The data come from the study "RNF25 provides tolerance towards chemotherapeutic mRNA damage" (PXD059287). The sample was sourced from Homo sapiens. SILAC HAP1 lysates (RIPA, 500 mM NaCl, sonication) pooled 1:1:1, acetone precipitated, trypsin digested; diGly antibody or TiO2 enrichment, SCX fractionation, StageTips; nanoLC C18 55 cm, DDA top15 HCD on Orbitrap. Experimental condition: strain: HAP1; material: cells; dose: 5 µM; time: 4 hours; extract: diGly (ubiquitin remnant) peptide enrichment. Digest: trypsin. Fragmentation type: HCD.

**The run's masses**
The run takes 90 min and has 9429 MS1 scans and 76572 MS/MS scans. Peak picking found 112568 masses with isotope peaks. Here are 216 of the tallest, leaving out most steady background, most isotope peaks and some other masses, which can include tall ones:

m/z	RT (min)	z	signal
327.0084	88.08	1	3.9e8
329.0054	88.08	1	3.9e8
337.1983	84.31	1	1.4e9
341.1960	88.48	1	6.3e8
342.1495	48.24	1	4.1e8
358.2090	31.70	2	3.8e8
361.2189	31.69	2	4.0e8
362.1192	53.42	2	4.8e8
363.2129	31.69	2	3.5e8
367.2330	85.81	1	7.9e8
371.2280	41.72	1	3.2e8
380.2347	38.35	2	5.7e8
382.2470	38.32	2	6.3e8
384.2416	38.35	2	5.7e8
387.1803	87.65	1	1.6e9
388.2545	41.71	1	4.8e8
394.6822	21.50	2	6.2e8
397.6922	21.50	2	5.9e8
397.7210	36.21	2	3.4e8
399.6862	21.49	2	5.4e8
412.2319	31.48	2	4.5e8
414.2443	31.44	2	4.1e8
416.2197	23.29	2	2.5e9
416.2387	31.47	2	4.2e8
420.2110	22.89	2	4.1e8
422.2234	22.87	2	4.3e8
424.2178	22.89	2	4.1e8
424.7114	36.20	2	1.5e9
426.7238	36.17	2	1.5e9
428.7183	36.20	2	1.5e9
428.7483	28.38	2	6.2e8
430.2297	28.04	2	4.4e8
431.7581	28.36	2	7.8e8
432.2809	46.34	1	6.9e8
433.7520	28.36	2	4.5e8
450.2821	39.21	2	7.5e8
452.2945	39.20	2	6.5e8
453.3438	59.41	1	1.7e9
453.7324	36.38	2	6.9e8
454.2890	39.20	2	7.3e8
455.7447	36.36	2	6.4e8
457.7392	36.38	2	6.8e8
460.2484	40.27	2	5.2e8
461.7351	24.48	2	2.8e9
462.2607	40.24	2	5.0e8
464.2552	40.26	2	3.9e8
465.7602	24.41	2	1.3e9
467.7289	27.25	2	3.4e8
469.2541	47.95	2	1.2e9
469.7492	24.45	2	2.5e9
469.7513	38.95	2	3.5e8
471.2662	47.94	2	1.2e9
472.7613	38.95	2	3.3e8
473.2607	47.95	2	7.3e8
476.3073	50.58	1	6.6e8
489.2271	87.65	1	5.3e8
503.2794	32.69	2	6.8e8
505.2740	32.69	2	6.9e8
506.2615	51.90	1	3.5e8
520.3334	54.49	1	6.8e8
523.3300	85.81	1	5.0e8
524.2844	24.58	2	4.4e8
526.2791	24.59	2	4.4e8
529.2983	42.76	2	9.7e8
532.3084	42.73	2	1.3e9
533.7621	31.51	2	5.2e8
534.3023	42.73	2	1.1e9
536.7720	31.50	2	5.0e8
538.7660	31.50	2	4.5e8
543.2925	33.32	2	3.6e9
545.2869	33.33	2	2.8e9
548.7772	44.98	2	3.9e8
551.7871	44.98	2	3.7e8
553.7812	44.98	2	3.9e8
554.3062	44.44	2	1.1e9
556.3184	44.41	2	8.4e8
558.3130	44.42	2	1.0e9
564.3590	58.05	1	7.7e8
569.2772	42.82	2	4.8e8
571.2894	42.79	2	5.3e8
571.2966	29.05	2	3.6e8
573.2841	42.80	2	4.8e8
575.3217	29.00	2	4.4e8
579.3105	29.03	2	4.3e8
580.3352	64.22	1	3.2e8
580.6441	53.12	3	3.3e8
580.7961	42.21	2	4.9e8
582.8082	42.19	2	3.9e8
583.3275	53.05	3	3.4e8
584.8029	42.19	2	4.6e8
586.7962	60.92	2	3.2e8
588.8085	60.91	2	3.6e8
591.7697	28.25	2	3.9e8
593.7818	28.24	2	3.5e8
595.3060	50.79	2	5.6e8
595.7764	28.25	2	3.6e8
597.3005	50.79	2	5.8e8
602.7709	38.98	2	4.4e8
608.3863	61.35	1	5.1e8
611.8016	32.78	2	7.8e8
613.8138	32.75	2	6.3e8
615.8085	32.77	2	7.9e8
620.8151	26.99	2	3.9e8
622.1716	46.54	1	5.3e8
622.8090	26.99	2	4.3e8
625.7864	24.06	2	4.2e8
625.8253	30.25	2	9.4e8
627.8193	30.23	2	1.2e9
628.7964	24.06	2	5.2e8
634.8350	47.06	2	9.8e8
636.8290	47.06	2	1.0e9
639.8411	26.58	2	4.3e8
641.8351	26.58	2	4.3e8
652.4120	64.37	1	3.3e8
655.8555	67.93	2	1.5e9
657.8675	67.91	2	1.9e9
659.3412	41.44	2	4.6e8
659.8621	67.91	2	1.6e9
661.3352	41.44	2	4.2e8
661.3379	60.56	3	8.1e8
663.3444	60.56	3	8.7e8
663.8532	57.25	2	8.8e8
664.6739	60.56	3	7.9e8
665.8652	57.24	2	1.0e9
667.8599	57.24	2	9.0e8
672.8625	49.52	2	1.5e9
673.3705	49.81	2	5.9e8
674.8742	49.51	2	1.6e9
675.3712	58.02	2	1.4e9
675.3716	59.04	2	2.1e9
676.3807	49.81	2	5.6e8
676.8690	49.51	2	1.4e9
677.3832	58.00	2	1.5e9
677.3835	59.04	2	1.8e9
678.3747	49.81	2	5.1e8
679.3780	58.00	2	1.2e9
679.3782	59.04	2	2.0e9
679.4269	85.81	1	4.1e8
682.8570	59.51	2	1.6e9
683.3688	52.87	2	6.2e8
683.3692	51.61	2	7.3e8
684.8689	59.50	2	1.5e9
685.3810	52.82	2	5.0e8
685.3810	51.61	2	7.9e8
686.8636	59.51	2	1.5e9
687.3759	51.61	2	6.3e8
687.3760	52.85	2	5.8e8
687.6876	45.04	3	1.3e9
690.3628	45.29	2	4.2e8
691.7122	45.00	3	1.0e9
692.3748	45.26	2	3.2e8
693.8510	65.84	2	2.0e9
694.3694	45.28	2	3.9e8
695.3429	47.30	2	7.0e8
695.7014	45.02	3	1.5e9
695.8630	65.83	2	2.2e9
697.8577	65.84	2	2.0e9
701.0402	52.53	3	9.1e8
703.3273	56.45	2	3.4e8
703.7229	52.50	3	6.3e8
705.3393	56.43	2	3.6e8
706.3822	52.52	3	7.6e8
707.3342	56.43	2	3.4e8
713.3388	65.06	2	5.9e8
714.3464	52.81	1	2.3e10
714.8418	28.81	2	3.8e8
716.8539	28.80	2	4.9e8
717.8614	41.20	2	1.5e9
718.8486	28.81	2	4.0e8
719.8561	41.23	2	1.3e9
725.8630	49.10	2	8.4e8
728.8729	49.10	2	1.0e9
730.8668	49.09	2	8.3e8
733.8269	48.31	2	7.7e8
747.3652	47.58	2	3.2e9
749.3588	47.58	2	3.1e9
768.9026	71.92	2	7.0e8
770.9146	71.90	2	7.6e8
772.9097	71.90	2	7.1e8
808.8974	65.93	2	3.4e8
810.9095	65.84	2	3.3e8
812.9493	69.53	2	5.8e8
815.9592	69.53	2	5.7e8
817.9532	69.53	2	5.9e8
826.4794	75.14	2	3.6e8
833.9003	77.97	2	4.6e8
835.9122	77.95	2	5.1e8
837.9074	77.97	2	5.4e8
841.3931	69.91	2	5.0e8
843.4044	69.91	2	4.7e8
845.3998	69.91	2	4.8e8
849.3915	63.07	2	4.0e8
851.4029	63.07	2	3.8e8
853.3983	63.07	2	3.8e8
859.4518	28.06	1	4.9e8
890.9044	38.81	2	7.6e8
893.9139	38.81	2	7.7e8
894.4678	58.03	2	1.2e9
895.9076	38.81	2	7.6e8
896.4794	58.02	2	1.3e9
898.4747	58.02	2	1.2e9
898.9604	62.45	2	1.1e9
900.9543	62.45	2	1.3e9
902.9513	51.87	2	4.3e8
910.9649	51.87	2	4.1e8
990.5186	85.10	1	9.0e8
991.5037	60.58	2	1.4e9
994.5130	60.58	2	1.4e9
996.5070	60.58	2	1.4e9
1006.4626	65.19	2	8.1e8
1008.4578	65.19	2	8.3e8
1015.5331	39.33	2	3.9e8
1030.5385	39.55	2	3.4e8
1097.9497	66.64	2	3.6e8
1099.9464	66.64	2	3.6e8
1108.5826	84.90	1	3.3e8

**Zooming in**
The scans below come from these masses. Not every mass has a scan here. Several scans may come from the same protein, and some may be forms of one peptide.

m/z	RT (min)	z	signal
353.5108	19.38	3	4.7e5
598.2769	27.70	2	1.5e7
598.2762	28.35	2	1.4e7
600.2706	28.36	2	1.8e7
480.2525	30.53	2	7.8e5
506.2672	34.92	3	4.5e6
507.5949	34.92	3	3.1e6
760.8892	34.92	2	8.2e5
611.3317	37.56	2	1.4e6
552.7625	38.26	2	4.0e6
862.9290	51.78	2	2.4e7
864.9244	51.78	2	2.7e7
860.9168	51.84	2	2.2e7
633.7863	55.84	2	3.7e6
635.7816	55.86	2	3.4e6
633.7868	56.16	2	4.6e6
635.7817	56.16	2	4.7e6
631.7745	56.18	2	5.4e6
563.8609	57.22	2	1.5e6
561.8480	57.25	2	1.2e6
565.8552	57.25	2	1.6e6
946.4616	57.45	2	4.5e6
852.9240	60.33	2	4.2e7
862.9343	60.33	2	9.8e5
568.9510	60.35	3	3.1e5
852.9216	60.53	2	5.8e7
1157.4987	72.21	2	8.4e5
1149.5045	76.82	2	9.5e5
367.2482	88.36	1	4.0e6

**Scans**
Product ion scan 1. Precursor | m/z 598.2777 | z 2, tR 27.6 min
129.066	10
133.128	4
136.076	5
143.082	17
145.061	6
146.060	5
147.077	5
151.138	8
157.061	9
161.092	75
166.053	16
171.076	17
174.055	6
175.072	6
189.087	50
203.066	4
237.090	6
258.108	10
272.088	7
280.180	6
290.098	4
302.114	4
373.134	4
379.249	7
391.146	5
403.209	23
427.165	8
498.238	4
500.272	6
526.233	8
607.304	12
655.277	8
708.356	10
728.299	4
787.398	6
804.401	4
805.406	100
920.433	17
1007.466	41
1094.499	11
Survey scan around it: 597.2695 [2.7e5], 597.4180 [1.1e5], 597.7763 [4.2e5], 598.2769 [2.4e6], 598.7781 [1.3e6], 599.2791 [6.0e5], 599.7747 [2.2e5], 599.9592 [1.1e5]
Rank 1: TSSDPTC[+125.0477]VEK[+4.0251] (confidence 0.90)
Assigned peaks: 133.128: y1-H2O+; 147.077: internal-SS-CO; 151.138: y1+; 157.061: internal-SS-H2O; 161.092: a2+; 171.076: b2-H2O+; 175.072: internal-SS; 189.087: b2+; 203.066: internal-SD; 258.108: b3-H2O+; 272.088: internal-SSD-H2O; 280.180: y2+; 290.098: internal-SSD; 373.134: b4-H2O+; 379.249: y3+; 391.146: b4+; 403.209: y6++; 427.165: internal-PTC[+125.0477]; 526.233: internal-PTC[+125.0477]V; 607.304: y4+; 655.277: internal-PTC[+125.0477]VE; 708.356: y5+; 787.398: y6-H2O+; 805.406: y6+; 920.433: y7+; 1007.466: y8+; 1094.499: y9+

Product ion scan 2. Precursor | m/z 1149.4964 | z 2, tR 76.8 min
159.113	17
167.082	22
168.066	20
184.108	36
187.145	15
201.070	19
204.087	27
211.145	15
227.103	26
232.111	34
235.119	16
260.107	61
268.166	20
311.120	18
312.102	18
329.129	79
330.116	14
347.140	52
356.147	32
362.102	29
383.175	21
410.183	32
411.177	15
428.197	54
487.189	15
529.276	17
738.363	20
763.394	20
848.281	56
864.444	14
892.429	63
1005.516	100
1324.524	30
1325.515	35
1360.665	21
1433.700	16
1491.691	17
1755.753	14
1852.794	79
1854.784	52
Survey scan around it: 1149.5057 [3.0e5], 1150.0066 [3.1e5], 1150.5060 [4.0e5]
Rank 1: QMSVPGIFNPHEIPEEMC[+125.0477]D (confidence 0.90)
Assigned peaks: 211.145: internal-IP; 227.103: internal-PE; 232.111: a2+; 235.119: internal-PH; 260.107: b2+; 268.166: internal-PGI; 329.129: b3-H2O+; 330.116: b3-NH3+; 347.140: b3+; 356.147: internal-PEE; 362.102: y2+; 428.197: b4-H2O+; 487.189: internal-PEEM; 529.276: internal-PGIFN; 848.281: y6+; 1324.524: y10+; 1433.700: b13-NH3+; 1755.753: y14+; 1852.794: y15+

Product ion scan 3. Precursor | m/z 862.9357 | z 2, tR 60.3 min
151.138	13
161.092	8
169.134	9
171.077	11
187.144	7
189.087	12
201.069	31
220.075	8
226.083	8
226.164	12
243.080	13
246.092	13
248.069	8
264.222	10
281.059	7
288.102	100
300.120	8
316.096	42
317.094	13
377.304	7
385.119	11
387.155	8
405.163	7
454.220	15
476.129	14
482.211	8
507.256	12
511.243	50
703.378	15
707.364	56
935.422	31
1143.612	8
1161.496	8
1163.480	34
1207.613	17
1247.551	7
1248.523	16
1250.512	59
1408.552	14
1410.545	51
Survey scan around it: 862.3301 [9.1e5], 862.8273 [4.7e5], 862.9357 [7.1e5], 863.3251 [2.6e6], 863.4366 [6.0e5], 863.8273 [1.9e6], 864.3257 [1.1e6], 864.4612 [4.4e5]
Rank 1: TSESLC[+125.0477]QNNM[+15.9949]VILK[+4.0251] (confidence 0.85)
Assigned peaks: 151.138: y1+; 161.092: a2+; 171.077: b2-H2O+; 189.087: b2+; 264.222: y2+; 300.120: b3-H2O+; 377.304: y3+; 387.155: b4-H2O+; 405.163: b4+; 1143.612: y9-CH4SO+; 1207.613: y9+

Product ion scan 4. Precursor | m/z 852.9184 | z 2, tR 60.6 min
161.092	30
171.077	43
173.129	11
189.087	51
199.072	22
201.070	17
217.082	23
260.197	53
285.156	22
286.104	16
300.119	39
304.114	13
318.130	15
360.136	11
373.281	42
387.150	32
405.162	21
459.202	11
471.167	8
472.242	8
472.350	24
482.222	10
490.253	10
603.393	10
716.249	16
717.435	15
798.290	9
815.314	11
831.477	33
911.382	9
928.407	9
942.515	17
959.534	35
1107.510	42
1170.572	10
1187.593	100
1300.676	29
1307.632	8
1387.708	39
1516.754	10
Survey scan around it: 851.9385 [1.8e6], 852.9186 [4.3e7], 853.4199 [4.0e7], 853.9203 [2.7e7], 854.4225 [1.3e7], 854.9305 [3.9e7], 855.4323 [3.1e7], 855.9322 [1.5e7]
Relative to scan 3, this peptide measures about 20.03 Da lighter. Recurring here: that scan's b2+ and b4+. Shifted by that mass: scan 3's y9+ to 1187.593.
Rank 1: TSESLC[+125.0477]QNNMVILK (confidence 0.90)
Assigned peaks: 161.092: a2+; 171.077: b2-H2O+; 189.087: b2+; 199.072: internal-SE-H2O; 217.082: internal-SE; 260.197: y2+; 286.104: internal-SES-H2O; 300.119: b3-H2O+; 304.114: internal-SES; 318.130: b3+; 360.136: internal-NNM; 373.281: y3+; 387.150: b4-H2O+; 405.162: b4+; 459.202: internal-NNMV; 471.167: internal-C[+125.0477]QN; 472.350: y4+; 603.393: y5+; 717.435: y6+; 831.477: y7+; 942.515: y8-NH3+; 959.534: y8+; 1170.572: y9-NH3+; 1187.593: y9+; 1300.676: y10+; 1387.708: y11+; 1516.754: y12+

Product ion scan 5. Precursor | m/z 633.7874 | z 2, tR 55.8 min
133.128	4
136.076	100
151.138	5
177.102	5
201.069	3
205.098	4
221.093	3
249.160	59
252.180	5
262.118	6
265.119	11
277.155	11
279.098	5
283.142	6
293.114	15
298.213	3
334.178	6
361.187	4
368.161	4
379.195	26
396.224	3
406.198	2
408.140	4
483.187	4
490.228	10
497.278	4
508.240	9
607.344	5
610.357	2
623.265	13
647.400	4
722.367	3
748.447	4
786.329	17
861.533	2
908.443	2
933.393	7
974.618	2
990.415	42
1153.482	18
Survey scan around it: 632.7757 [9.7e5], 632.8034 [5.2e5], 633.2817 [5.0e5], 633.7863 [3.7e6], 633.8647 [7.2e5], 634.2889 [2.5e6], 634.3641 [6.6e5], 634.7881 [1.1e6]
Rank 1: IYGFYDEC[+125.0477]K[+4.0251] (confidence 0.90)
Assigned peaks: 133.128: y1-H2O+; 136.076: imm Y; 151.138: y1+; 177.102: internal-GF-CO; 205.098: internal-GF; 221.093: internal-YG; 249.160: a2+; 277.155: b2+; 279.098: internal-YD; 334.178: b3+; 361.187: y2-H2O+; 368.161: internal-YGF; 379.195: y2+; 408.140: internal-YDE; 483.187: internal-GFYD; 490.228: y3-H2O+; 508.240: y3+; 623.265: y4+; 786.329: y5+; 933.393: y6+; 990.415: y7+; 1153.482: y8+

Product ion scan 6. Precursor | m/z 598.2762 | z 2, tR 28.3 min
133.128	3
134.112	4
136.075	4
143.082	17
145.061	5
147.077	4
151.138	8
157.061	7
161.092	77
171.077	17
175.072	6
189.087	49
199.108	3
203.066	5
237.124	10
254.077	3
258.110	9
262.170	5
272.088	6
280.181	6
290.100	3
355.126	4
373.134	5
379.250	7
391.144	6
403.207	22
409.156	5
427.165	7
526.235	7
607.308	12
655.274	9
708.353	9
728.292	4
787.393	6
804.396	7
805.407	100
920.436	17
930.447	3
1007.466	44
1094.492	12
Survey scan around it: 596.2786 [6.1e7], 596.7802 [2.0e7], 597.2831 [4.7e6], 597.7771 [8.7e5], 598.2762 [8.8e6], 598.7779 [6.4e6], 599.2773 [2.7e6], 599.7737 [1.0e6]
Same precursor as scan 1. Recurring here: that scan's y3+, y4+, y5+, y6+, y6++, y7+, y8+ and y9+.
Rank 1: TSSDPTC[+125.0477]VEK[+4.0251] (confidence 0.90)
Assigned peaks: 133.128: y1-H2O+; 134.112: y1-NH3+; 147.077: internal-SS-CO; 151.138: y1+; 157.061: internal-SS-H2O; 161.092: a2+; 171.077: b2-H2O+; 175.072: internal-SS; 189.087: b2+; 199.108: internal-PT; 203.066: internal-SD; 258.110: b3-H2O+; 262.170: y2-H2O+; 272.088: internal-SSD-H2O; 280.181: y2+; 290.100: internal-SSD; 373.134: b4-H2O+; 379.250: y3+; 391.144: b4+; 403.207: y6++; 409.156: internal-PTC[+125.0477]-H2O; 427.165: internal-PTC[+125.0477]; 526.235: internal-PTC[+125.0477]V; 607.308: y4+; 655.274: internal-PTC[+125.0477]VE; 708.353: y5+; 787.393: y6-H2O+; 805.407: y6+; 920.436: y7+; 1007.466: y8+; 1094.492: y9+

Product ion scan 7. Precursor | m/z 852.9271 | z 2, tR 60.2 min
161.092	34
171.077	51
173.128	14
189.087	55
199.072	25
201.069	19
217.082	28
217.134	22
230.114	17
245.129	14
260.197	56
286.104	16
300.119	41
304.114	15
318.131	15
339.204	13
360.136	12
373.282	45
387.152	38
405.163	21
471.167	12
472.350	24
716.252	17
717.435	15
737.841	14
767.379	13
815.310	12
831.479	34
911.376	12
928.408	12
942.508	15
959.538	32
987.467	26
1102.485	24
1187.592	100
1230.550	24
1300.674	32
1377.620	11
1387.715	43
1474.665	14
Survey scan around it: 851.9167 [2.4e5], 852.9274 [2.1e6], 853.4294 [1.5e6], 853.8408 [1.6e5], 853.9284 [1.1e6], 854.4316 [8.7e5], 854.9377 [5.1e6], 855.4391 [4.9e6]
The same precursor as scan 4 and at about the same time. Recurring here: scan 4's y3+, y4+, y6+, y7+, y8+, y9+, y10+ and y11+.
Rank 1: TSESLC[+125.0477]QNNMVILK (confidence 0.90)
Assigned peaks: 161.092: a2+; 171.077: b2-H2O+; 189.087: b2+; 199.072: internal-SE-H2O; 217.082: internal-SE; 260.197: y2+; 286.104: internal-SES-H2O; 300.119: b3-H2O+; 304.114: internal-SES; 318.131: b3+; 360.136: internal-NNM; 373.282: y3+; 387.152: b4-H2O+; 405.163: b4+; 471.167: internal-C[+125.0477]QN; 472.350: y4+; 717.435: y6+; 831.479: y7+; 942.508: y8-NH3+; 959.538: y8+; 1187.592: y9+; 1300.674: y10+; 1387.715: y11+

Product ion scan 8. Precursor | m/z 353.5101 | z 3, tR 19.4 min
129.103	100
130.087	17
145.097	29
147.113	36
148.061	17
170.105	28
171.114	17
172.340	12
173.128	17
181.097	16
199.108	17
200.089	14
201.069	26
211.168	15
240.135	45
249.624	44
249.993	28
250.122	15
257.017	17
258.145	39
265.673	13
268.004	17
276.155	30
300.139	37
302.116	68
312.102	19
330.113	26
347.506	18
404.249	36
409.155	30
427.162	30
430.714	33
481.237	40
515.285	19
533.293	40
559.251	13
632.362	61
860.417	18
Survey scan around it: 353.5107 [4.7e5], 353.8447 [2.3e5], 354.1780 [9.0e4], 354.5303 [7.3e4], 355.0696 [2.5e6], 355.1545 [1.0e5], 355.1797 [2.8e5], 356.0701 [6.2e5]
Rank 1: PTC[+125.0477]VEKEK (confidence 0.90)
Assigned peaks: 129.103: y1-H2O+; 130.087: y1-NH3+; 147.113: y1+; 171.114: a2+; 181.097: b2-H2O+; 199.108: b2+; 258.145: y2-H2O+; 276.155: y2+; 302.116: internal-TC[+125.0477]-CO; 312.102: internal-TC[+125.0477]-H2O; 330.113: internal-TC[+125.0477]; 347.506: prec-H2O+++; 404.249: y3+; 409.155: b3-H2O+; 427.162: b3+; 430.714: y6++; 481.237: y7++; 515.285: y4-H2O+; 533.293: y4+; 632.362: y5+; 860.417: y6+

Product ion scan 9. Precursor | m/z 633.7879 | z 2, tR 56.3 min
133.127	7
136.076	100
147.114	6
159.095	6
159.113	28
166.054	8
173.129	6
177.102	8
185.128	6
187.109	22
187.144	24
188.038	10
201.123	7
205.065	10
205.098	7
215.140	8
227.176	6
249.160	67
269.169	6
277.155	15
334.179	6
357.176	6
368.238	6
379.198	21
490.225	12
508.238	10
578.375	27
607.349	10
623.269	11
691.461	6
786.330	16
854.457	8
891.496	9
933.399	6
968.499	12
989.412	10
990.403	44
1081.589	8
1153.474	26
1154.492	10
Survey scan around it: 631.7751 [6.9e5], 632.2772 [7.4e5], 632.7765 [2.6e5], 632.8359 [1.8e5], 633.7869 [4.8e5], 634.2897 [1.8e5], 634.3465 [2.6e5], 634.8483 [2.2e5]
The same precursor as scan 5 and at about the same time. The peaks in common include scan 5's b3+, y2+, y3+, y4+, y5+, y6+, y7+ and y8+.
Rank 1: IYGFYDEC[+125.0477]K[+4.0251] (confidence 0.90)
Assigned peaks: 133.127: y1-H2O+; 136.076: imm Y; 177.102: internal-GF-CO; 205.098: internal-GF; 249.160: a2+; 277.155: b2+; 334.179: b3+; 379.198: y2+; 490.225: y3-H2O+; 508.238: y3+; 623.269: y4+; 786.330: y5+; 933.399: y6+; 990.403: y7+; 1153.474: y8+

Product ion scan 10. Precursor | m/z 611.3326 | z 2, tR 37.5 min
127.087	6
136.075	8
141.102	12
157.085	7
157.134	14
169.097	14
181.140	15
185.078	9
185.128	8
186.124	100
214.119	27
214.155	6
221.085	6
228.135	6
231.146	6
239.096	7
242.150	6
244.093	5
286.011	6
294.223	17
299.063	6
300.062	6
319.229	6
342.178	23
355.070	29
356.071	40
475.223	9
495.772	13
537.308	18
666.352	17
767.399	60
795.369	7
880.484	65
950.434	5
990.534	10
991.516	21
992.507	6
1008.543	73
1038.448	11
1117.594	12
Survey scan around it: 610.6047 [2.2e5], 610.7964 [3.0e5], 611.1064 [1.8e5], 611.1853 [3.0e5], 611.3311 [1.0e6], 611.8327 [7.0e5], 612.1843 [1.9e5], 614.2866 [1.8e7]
Rank 1: NVQLTENEIR(+6) (confidence 0.99)
Assigned peaks: 181.140: y1+; 186.124: a2+; 214.119: b2+; 214.155: internal-QL-CO; 228.135: internal-VQ; 242.150: internal-QL; 244.093: internal-EN; 294.223: y2+; 342.178: b3+; 495.772: y8-H2O++; 537.308: y4+; 666.352: y5+; 767.399: y6+; 880.484: y7+; 990.534: y8-H2O+; 991.516: y8-NH3+; 1008.543: y8+

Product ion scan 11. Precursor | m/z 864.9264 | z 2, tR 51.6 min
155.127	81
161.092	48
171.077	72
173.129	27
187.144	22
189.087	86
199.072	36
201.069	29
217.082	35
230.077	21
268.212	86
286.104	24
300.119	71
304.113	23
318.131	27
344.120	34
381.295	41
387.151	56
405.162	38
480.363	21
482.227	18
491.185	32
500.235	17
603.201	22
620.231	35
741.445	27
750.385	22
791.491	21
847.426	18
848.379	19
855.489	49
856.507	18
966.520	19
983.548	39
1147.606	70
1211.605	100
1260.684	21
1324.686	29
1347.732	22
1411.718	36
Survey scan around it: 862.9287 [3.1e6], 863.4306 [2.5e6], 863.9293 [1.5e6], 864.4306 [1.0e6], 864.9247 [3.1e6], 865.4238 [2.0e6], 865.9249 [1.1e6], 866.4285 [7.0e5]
Relative to scan 3, this peptide measures about 3.98 Da heavier. Shared peaks include that scan's b2+ and b4+. Moved by the same mass: scan 3's y3+ to 381.295, y9+ to 1211.605.
Rank 1: TSESLC[+125.0477]QNNM[+15.9949]VILK[+8.0142] (confidence 0.90)
Assigned peaks: 155.127: y1+; 161.092: a2+; 171.077: b2-H2O+; 189.087: b2+; 199.072: internal-SE-H2O; 217.082: internal-SE; 268.212: y2+; 286.104: internal-SES-H2O; 300.119: b3-H2O+; 304.113: internal-SES; 318.131: b3+; 381.295: y3+; 387.151: b4-H2O+; 405.162: b4+; 480.363: y4+; 500.235: b5-H2O+; 741.445: y6+; 791.491: y7-CH4SO+; 855.489: y7+; 966.520: y8-NH3+; 983.548: y8+; 1147.606: y9-CH4SO+; 1211.605: y9+; 1260.684: y10-CH4SO+; 1324.686: y10+; 1411.718: y11+

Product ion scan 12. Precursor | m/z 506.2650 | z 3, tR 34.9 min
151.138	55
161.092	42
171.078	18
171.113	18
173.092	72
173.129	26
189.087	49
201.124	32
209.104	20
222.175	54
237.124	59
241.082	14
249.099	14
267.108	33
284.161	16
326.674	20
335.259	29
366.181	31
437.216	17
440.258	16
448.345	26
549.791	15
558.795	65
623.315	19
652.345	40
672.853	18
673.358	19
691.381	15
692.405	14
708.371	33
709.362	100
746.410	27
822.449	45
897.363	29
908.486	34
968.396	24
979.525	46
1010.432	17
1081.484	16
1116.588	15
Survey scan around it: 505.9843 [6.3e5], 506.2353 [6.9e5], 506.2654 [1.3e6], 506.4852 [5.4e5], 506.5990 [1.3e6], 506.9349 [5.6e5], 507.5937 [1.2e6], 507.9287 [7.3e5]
Rank 1: TAVEHATDEDILAK(+4) (confidence 0.99)
Assigned peaks: 151.138: y1+; 173.092: b2+; 222.175: y2+; 335.259: y3+; 366.181: internal-VEH; 437.216: internal-AVEH; 448.345: y4+; 549.791: y10-H2O++; 558.795: y10++; 623.315: y11++; 672.853: y12++; 673.358: y12++ iso1; 708.371: y13++; 908.486: y8+; 979.525: y9+; 1116.588: y10+

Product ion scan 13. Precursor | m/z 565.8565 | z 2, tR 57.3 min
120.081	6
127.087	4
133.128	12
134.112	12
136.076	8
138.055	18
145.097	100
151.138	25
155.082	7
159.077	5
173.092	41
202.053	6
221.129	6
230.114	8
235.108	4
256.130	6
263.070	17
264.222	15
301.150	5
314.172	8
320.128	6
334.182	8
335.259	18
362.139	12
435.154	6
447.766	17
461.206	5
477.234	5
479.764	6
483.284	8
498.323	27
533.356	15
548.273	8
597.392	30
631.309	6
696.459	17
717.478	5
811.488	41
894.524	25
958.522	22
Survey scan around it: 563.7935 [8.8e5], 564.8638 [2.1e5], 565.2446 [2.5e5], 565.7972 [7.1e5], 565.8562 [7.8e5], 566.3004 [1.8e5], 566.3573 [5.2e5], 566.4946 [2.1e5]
Rank 1: SAAAIALPPIAK(+8) (confidence 0.65)
Assigned peaks: 159.077: b2+; 230.114: b3+; 301.150: b4+; 533.356: y5+; 717.478: y7+

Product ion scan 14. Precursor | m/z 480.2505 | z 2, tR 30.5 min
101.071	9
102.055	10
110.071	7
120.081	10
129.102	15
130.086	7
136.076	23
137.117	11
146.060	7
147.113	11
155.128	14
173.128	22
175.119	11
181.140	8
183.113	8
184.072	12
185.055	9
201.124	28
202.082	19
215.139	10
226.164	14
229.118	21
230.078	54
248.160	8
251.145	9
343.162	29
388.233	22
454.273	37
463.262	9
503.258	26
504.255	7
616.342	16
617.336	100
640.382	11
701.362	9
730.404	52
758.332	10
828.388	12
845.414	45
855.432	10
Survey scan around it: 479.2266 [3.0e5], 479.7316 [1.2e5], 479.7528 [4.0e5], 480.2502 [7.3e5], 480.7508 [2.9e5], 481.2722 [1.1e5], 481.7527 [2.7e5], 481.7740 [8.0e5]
Rank 1: IDNLDVNR via the M+1 peak (confidence 0.90)
Assigned peaks: 175.119: y1+; 201.124: a2+; 229.118: b2+; 343.162: b3+; 388.233: y3+; 503.258: y4+; 616.342: y5+; 828.388: y7-NH3+; 845.414: y7+

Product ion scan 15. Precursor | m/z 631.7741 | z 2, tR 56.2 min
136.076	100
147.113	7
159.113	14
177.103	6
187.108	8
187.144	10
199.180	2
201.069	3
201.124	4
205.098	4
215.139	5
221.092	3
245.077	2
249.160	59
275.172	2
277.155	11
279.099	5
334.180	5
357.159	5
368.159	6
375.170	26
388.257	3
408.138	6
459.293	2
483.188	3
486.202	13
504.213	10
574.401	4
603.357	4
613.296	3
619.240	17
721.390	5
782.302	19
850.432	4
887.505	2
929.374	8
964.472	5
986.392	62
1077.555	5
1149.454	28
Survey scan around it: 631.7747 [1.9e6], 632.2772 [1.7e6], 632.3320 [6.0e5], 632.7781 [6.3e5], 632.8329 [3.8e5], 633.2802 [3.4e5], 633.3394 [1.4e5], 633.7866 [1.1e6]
Relative to scan 5, the neutral mass is about 4.03 Da lighter. Recurring here: scan 5's b2+ and b3+. Shifted by that mass: that scan's y1+ to 147.113, y2+ to 375.170, y3+ to 504.213, y4+ to 619.240, y5+ to 782.302.
Rank 1: IYGFYDEC[+125.0477]K (confidence 0.90)
Assigned peaks: 136.076: imm Y; 147.113: y1+; 177.103: internal-GF-CO; 205.098: internal-GF; 221.092: internal-YG; 245.077: internal-DE; 249.160: a2+; 277.155: b2+; 279.099: internal-YD; 334.180: b3+; 357.159: y2-H2O+; 368.159: internal-YGF; 375.170: y2+; 408.138: internal-YDE; 483.188: internal-GFYD; 486.202: y3-H2O+; 504.213: y3+; 619.240: y4+; 782.302: y5+; 929.374: y6+; 986.392: y7+; 1149.454: y8+

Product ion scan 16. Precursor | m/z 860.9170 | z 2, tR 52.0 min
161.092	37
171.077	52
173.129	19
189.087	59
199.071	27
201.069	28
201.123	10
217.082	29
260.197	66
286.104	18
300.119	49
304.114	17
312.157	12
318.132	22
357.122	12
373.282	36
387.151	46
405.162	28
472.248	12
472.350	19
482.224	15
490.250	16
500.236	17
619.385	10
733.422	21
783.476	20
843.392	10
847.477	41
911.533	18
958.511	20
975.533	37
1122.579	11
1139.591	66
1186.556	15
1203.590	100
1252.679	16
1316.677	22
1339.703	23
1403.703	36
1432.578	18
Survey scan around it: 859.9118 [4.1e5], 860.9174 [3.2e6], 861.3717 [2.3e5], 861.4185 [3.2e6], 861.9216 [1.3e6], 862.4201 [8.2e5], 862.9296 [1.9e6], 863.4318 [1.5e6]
Compared with scan 3, this peptide measures about 4.04 Da lighter. The peaks in common include that scan's b2+ and b4+. Shifted by that mass: scan 3's y9+ to 1203.590.
Rank 1: TSESLC[+125.0477]QNNM[+15.9949]VILK (confidence 0.90)
Assigned peaks: 161.092: a2+; 171.077: b2-H2O+; 173.129: internal-SL-CO; 189.087: b2+; 199.071: internal-SE-H2O; 201.123: internal-SL; 217.082: internal-SE; 260.197: y2+; 286.104: internal-SES-H2O; 300.119: b3-H2O+; 304.114: internal-SES; 318.132: b3+; 357.122: internal-C[+125.0477]Q; 373.282: y3+; 387.151: b4-H2O+; 405.162: b4+; 472.350: y4+; 500.236: b5-H2O+; 619.385: y5+; 733.422: y6+; 783.476: y7-CH4SO+; 847.477: y7+; 911.533: y8-CH4SO+; 958.511: y8-NH3+; 975.533: y8+; 1139.591: y9-CH4SO+; 1186.556: y9-NH3+; 1203.590: y9+; 1252.679: y10-CH4SO+; 1316.677: y10+; 1339.703: y11-CH4SO+; 1403.703: y11+

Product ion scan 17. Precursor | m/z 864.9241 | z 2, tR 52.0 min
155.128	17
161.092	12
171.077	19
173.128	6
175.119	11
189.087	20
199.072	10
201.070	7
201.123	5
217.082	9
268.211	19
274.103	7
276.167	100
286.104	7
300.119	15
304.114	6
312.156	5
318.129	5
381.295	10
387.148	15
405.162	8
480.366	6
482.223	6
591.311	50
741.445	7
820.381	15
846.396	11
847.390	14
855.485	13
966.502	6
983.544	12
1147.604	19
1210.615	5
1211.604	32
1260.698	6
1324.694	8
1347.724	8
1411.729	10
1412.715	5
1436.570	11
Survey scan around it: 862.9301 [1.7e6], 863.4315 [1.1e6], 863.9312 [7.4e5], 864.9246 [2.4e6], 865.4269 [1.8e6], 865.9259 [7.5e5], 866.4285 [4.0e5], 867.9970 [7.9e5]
The same precursor as scan 11 and at about the same time. Shared peaks include scan 11's y3+, y4+, y6+, y7+, y8+, y9+, y10+ and y11+.
Rank 1: TSESLC[+125.0477]QNNM[+15.9949]VILK[+8.0142] (confidence 0.90)
Assigned peaks: 155.128: y1+; 161.092: a2+; 171.077: b2-H2O+; 173.128: internal-SL-CO; 189.087: b2+; 199.072: internal-SE-H2O; 201.123: internal-SL; 217.082: internal-SE; 268.211: y2+; 286.104: internal-SES-H2O; 300.119: b3-H2O+; 304.114: internal-SES; 318.129: b3+; 381.295: y3+; 387.148: b4-H2O+; 405.162: b4+; 480.366: y4+; 741.445: y6+; 855.485: y7+; 983.544: y8+; 1147.604: y9-CH4SO+; 1211.604: y9+; 1324.694: y10+; 1347.724: y11-CH4SO+; 1411.729: y11+

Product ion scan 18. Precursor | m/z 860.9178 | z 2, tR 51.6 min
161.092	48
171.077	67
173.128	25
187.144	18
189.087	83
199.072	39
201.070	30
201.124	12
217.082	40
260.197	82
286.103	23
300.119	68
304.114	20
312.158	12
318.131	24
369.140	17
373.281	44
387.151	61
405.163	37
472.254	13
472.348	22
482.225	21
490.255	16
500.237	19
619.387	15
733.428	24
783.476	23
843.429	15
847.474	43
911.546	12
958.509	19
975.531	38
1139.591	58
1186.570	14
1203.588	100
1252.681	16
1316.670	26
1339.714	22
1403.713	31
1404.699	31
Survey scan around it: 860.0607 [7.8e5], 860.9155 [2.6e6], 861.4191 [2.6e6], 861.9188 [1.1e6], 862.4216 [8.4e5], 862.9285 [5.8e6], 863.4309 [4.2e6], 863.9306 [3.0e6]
Same precursor as scan 16 and at about the same time. Recurring here: scan 16's y4+, y5+, y6+, y7+, y8+, y9+, y10+ and y11+.
Rank 1: TSESLC[+125.0477]QNNM[+15.9949]VILK (confidence 0.90)
Assigned peaks: 161.092: a2+; 171.077: b2-H2O+; 173.128: internal-SL-CO; 189.087: b2+; 199.072: internal-SE-H2O; 201.124: internal-SL; 217.082: internal-SE; 260.197: y2+; 286.103: internal-SES-H2O; 300.119: b3-H2O+; 304.114: internal-SES; 318.131: b3+; 373.281: y3+; 387.151: b4-H2O+; 405.163: b4+; 472.348: y4+; 500.237: b5-H2O+; 619.387: y5+; 733.428: y6+; 783.476: y7-CH4SO+; 847.474: y7+; 958.509: y8-NH3+; 975.531: y8+; 1139.591: y9-CH4SO+; 1186.570: y9-NH3+; 1203.588: y9+; 1252.681: y10-CH4SO+; 1316.670: y10+; 1339.714: y11-CH4SO+; 1403.713: y11+

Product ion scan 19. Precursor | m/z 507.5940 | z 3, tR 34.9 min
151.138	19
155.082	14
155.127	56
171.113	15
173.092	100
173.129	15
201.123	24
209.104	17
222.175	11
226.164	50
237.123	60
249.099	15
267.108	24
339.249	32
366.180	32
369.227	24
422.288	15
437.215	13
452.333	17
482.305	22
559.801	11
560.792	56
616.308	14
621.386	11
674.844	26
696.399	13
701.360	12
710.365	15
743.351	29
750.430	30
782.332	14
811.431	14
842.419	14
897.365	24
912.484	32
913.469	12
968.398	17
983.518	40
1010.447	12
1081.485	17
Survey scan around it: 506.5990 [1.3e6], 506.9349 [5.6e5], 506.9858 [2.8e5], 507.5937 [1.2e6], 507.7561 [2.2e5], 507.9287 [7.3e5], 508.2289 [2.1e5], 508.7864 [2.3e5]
Against scan 12, the neutral mass is about 3.99 Da heavier. The peaks in common include that scan's b2+. Shifted by that mass: that scan's y1+ to 155.127, y2+ to 226.164, y3+ to 339.249, y4+ to 452.333, y8+ to 912.484.
Rank 1: TAVEHATDEDILAK(+8) (confidence 0.99)
Assigned peaks: 155.082: b2-H2O+; 155.127: y1+; 171.113: internal-AV; 173.092: b2+; 209.104: internal-HA; 226.164: y2+; 249.099: internal-EH-H2O; 267.108: internal-EH; 339.249: y3+; 366.180: internal-VEH; 437.215: internal-AVEH; 452.333: y4+; 560.792: y10++; 616.308: y11-H2O++; 674.844: y12++; 696.399: y6+; 701.360: y13-H2O++; 710.365: y13++; 811.431: y7+; 912.484: y8+; 983.518: y9+

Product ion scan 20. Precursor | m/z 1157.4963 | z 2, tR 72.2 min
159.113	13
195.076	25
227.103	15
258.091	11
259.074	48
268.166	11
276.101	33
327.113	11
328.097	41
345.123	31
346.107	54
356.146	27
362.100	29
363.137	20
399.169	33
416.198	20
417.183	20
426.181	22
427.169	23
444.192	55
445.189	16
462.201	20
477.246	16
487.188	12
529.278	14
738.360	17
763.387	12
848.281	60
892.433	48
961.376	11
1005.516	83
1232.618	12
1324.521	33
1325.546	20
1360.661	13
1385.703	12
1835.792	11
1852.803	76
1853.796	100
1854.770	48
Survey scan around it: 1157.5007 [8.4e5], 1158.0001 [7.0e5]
Compared with scan 2, this peptide measures about 16.00 Da heavier. Shared peaks include that scan's y2+, y6+, y10+ and y15+. Shifted by that mass: that scan's b2+ to 276.101, b3+ to 363.137.
Rank 1: QM[+15.9949]SVPGIFNPHEIPEEMC[+125.0477]D (confidence 0.90)
Assigned peaks: 227.103: internal-PE; 258.091: b2-H2O+; 259.074: b2-NH3+; 268.166: internal-PGI; 276.101: b2+; 345.123: b3-H2O+; 346.107: b3-NH3+; 356.146: internal-PEE; 362.100: y2+; 363.137: b3+; 444.192: b4-H2O+; 462.201: b4+; 477.246: internal-PHEI; 487.188: internal-PEEM; 529.278: internal-PGIFN; 848.281: y6+; 961.376: y7+; 1324.521: y10+; 1835.792: y15-NH3+; 1852.803: y15+; 1853.796: y15+ iso1

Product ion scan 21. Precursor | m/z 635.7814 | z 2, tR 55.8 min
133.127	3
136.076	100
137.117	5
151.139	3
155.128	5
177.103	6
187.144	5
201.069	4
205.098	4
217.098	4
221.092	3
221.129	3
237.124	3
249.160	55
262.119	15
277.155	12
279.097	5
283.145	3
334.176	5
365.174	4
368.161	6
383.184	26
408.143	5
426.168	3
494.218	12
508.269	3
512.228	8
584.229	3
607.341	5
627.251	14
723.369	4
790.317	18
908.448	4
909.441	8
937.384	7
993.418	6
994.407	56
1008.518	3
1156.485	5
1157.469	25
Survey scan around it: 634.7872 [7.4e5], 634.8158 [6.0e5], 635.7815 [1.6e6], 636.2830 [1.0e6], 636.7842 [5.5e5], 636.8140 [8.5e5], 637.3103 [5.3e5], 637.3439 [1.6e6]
Against scan 15, the neutral mass is about 8.01 Da heavier. Shared peaks include that scan's b2+ and b3+. Shifted by that mass: scan 15's y1+ to 155.128, y2+ to 383.184, y3+ to 512.228, y4+ to 627.251, y5+ to 790.317.
Rank 1: IYGFYDEC[+125.0477]K[+8.0142] (confidence 0.90)
Assigned peaks: 136.076: imm Y; 137.117: y1-H2O+; 155.128: y1+; 177.103: internal-GF-CO; 205.098: internal-GF; 221.092: internal-YG; 249.160: a2+; 277.155: b2+; 279.097: internal-YD; 334.176: b3+; 365.174: y2-H2O+; 368.161: internal-YGF; 383.184: y2+; 408.143: internal-YDE; 426.168: internal-FYD; 494.218: y3-H2O+; 512.228: y3+; 627.251: y4+; 790.317: y5+; 937.384: y6+; 994.407: y7+; 1157.469: y8+

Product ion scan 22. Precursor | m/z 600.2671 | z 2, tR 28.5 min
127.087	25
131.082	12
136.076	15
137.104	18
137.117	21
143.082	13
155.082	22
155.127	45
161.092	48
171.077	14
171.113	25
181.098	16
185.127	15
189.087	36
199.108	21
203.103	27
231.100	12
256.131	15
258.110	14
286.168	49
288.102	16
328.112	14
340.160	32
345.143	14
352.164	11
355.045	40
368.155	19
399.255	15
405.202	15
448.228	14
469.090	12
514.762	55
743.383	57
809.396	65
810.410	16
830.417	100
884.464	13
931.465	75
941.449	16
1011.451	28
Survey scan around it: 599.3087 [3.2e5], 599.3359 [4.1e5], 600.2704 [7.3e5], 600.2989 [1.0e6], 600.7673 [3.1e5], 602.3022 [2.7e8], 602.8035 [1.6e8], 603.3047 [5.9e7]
Rank 1: TSSDPTC[+125.0477]VEK[+8.0142] (confidence 0.25)
Assigned peaks: 137.117: y1-H2O+; 155.127: y1+; 161.092: a2+; 171.077: b2-H2O+; 189.087: b2+; 258.110: b3-H2O+; 405.202: y6++; 809.396: y6+; 1011.451: y8+

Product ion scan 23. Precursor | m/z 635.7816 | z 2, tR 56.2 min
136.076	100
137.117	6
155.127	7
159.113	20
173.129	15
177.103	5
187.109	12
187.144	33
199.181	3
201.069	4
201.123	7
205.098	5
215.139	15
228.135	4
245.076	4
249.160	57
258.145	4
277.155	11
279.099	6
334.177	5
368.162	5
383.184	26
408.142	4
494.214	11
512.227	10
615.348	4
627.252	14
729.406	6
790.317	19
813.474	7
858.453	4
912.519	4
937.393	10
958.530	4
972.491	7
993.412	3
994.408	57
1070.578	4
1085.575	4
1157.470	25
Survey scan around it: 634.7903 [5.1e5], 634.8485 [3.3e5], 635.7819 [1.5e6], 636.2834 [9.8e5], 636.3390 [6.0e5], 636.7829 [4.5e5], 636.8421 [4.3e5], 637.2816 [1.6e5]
Same precursor as scan 21 and at about the same time. The peaks in common include scan 21's y1+, y2+, y3+, y4+, y5+, y6+, y7+ and y8+.
Rank 1: IYGFYDEC[+125.0477]K[+8.0142] (confidence 0.90)
Assigned peaks: 136.076: imm Y; 137.117: y1-H2O+; 155.127: y1+; 177.103: internal-GF-CO; 205.098: internal-GF; 245.076: internal-DE; 249.160: a2+; 277.155: b2+; 279.099: internal-YD; 334.177: b3+; 368.162: internal-YGF; 383.184: y2+; 408.142: internal-YDE; 494.214: y3-H2O+; 512.227: y3+; 627.252: y4+; 790.317: y5+; 937.393: y6+; 994.408: y7+; 1157.470: y8+

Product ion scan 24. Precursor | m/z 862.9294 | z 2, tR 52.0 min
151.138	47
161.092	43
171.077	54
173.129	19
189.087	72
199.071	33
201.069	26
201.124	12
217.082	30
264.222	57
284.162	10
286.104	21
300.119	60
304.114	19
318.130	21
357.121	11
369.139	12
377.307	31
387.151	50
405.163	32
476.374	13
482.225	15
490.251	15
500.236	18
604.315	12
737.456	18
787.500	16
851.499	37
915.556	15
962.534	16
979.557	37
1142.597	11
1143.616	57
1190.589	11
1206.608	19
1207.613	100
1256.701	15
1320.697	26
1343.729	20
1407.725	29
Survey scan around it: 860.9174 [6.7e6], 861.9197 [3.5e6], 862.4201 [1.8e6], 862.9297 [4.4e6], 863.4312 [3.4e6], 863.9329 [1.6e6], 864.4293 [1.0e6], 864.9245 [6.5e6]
The same precursor as scan 3, but 8 min earlier. The peaks in common include scan 3's b2+, b4+, y1+, y2+, y3+ and y9+.
Rank 1: TSESLC[+125.0477]QNNM[+15.9949]VILK[+4.0251] (confidence 0.90)
Assigned peaks: 151.138: y1+; 161.092: a2+; 171.077: b2-H2O+; 173.129: internal-SL-CO; 189.087: b2+; 199.071: internal-SE-H2O; 201.124: internal-SL; 217.082: internal-SE; 264.222: y2+; 286.104: internal-SES-H2O; 300.119: b3-H2O+; 304.114: internal-SES; 318.130: b3+; 357.121: internal-C[+125.0477]Q; 377.307: y3+; 387.151: b4-H2O+; 405.163: b4+; 476.374: y4+; 500.236: b5-H2O+; 604.315: y9++; 737.456: y6+; 787.500: y7-CH4SO+; 851.499: y7+; 915.556: y8-CH4SO+; 962.534: y8-NH3+; 979.557: y8+; 1143.616: y9-CH4SO+; 1190.589: y9-NH3+; 1207.613: y9+; 1256.701: y10-CH4SO+; 1320.697: y10+; 1343.729: y11-CH4SO+; 1407.725: y11+

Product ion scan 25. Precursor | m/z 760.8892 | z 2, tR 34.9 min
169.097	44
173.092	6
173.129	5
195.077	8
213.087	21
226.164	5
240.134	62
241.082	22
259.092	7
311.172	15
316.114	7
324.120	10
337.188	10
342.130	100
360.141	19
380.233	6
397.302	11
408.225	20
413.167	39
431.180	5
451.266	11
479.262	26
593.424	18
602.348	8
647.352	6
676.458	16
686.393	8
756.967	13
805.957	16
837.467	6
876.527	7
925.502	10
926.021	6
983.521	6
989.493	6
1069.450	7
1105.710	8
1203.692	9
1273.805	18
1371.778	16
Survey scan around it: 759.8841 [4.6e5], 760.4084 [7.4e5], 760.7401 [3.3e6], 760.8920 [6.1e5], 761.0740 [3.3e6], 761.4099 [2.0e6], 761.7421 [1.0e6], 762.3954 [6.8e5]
Rank 1: TAVEHATDEDILAK(+8) (confidence 0.45)
Assigned peaks: 173.092: b2+; 226.164: y2+; 983.521: y9+; 1069.450: b10+

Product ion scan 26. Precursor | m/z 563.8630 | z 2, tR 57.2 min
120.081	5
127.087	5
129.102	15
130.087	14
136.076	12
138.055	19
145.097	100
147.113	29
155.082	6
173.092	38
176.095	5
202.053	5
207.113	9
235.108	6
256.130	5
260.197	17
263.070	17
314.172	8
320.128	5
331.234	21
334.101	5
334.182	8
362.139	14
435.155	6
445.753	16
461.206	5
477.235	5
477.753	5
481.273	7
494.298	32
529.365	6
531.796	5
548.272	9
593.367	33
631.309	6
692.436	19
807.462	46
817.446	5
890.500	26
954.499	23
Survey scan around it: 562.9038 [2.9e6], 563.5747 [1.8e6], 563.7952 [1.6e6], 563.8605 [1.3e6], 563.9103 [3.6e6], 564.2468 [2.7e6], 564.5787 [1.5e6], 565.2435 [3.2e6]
Rank 1: SAAAIALPPIAK(+4) (confidence 0.45)
Assigned peaks: 529.365: y5+

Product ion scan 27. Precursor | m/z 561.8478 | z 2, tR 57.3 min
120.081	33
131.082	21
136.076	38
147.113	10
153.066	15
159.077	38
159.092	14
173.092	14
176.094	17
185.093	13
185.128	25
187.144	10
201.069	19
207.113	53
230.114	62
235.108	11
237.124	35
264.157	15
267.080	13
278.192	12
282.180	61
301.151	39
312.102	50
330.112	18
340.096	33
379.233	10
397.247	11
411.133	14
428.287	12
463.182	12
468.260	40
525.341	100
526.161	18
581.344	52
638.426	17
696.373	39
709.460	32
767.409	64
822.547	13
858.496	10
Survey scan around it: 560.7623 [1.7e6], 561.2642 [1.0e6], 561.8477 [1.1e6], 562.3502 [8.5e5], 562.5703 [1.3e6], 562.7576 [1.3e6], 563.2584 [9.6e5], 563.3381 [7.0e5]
Rank 1: SAAAIALPPIAK (confidence 0.99)
Assigned peaks: 131.082: a2+; 147.113: y1+; 159.077: b2+; 230.114: b3+; 282.180: internal-ALP; 301.151: b4+; 379.233: internal-ALPP; 428.287: y4+; 525.341: y5+; 638.426: y6+; 709.460: y7+; 822.547: y8+

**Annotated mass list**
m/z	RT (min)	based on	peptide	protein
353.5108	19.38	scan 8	PTC[+125.0477]VEKEK	XPO1
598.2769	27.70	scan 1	TSSDPTC[+125.0477]VEK[+4.0251]	XPO1
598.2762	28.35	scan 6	TSSDPTC[+125.0477]VEK[+4.0251]	XPO1
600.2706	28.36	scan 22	TSSDPTC[+125.0477]VEK[+8.0142] (only a guess)	XPO1, if the peptide is right
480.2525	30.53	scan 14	IDNLDVNR via the M+1 peak	-
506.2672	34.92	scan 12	TAVEHATDEDILAK(+4)	LRBA
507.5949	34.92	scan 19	TAVEHATDEDILAK(+8)	LRBA
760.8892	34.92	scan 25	TAVEHATDEDILAK(+8) (only a guess)	LRBA, if the peptide is right
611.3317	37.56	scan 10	NVQLTENEIR(+6)	PPP1CA
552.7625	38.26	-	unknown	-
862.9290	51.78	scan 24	TSESLC[+125.0477]QNNM[+15.9949]VILK[+4.0251]	XPO1
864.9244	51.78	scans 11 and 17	TSESLC[+125.0477]QNNM[+15.9949]VILK[+8.0142]	XPO1
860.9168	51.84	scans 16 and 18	TSESLC[+125.0477]QNNM[+15.9949]VILK	XPO1
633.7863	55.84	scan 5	IYGFYDEC[+125.0477]K[+4.0251]	PPP1CA (or a close relative)
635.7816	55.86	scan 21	IYGFYDEC[+125.0477]K[+8.0142]	PPP1CA (or a close relative)
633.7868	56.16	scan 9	IYGFYDEC[+125.0477]K[+4.0251]	PPP1CA (or a close relative)
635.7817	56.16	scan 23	IYGFYDEC[+125.0477]K[+8.0142]	PPP1CA (or a close relative)
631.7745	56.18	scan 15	IYGFYDEC[+125.0477]K	PPP1CA (or a close relative)
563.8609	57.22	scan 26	SAAAIALPPIAK(+4) (only a guess)	LRBA (or a close relative), if the peptide is right
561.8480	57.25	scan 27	SAAAIALPPIAK	LRBA (or a close relative)
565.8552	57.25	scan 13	SAAAIALPPIAK(+8) (uncertain)	LRBA (or a close relative), if the peptide is right
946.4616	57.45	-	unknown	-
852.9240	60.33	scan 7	TSESLC[+125.0477]QNNMVILK	XPO1
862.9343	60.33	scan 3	TSESLC[+125.0477]QNNM[+15.9949]VILK[+4.0251]	XPO1
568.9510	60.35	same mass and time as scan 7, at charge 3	TSESLC[+125.0477]QNNMVILK	XPO1
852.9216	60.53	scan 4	TSESLC[+125.0477]QNNMVILK	XPO1
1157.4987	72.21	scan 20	QM[+15.9949]SVPGIFNPHEIPEEMC[+125.0477]D	XPO1
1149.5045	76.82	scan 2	QMSVPGIFNPHEIPEEMC[+125.0477]D	XPO1
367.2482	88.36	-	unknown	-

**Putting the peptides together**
- Scans 1, 2, 3, 4, 6, 7, 8, 11, 16, 17, 18, 20 and 24: 4 peptides of Exportin-1 (XPO1, O14980). These scans cover residues 113-124, 159-172 and 1053-1071 of its 1071 residues. Scan 22 may belong here too.
- Scans 5, 9, 10, 15, 21 and 23: 2 peptides of Serine/threonine-protein phosphatase PP1-alpha catalytic subunit (PPP1CA, P62136). These scans cover residues 27-36 and 133-141 of its 330 residues. 1 of the peptides could also come from a close relative.
- Scans 12, 19 and 27: 2 peptides of Isoform 2 of Lipopolysaccharide-responsive and beige-like anchor protein (LRBA, P50851-2). These scans cover residues 213-224 and 2011-2024 of its 2851 residues. 1 of the peptides could also come from a close relative. Scans 13, 25 and 26 may belong here too.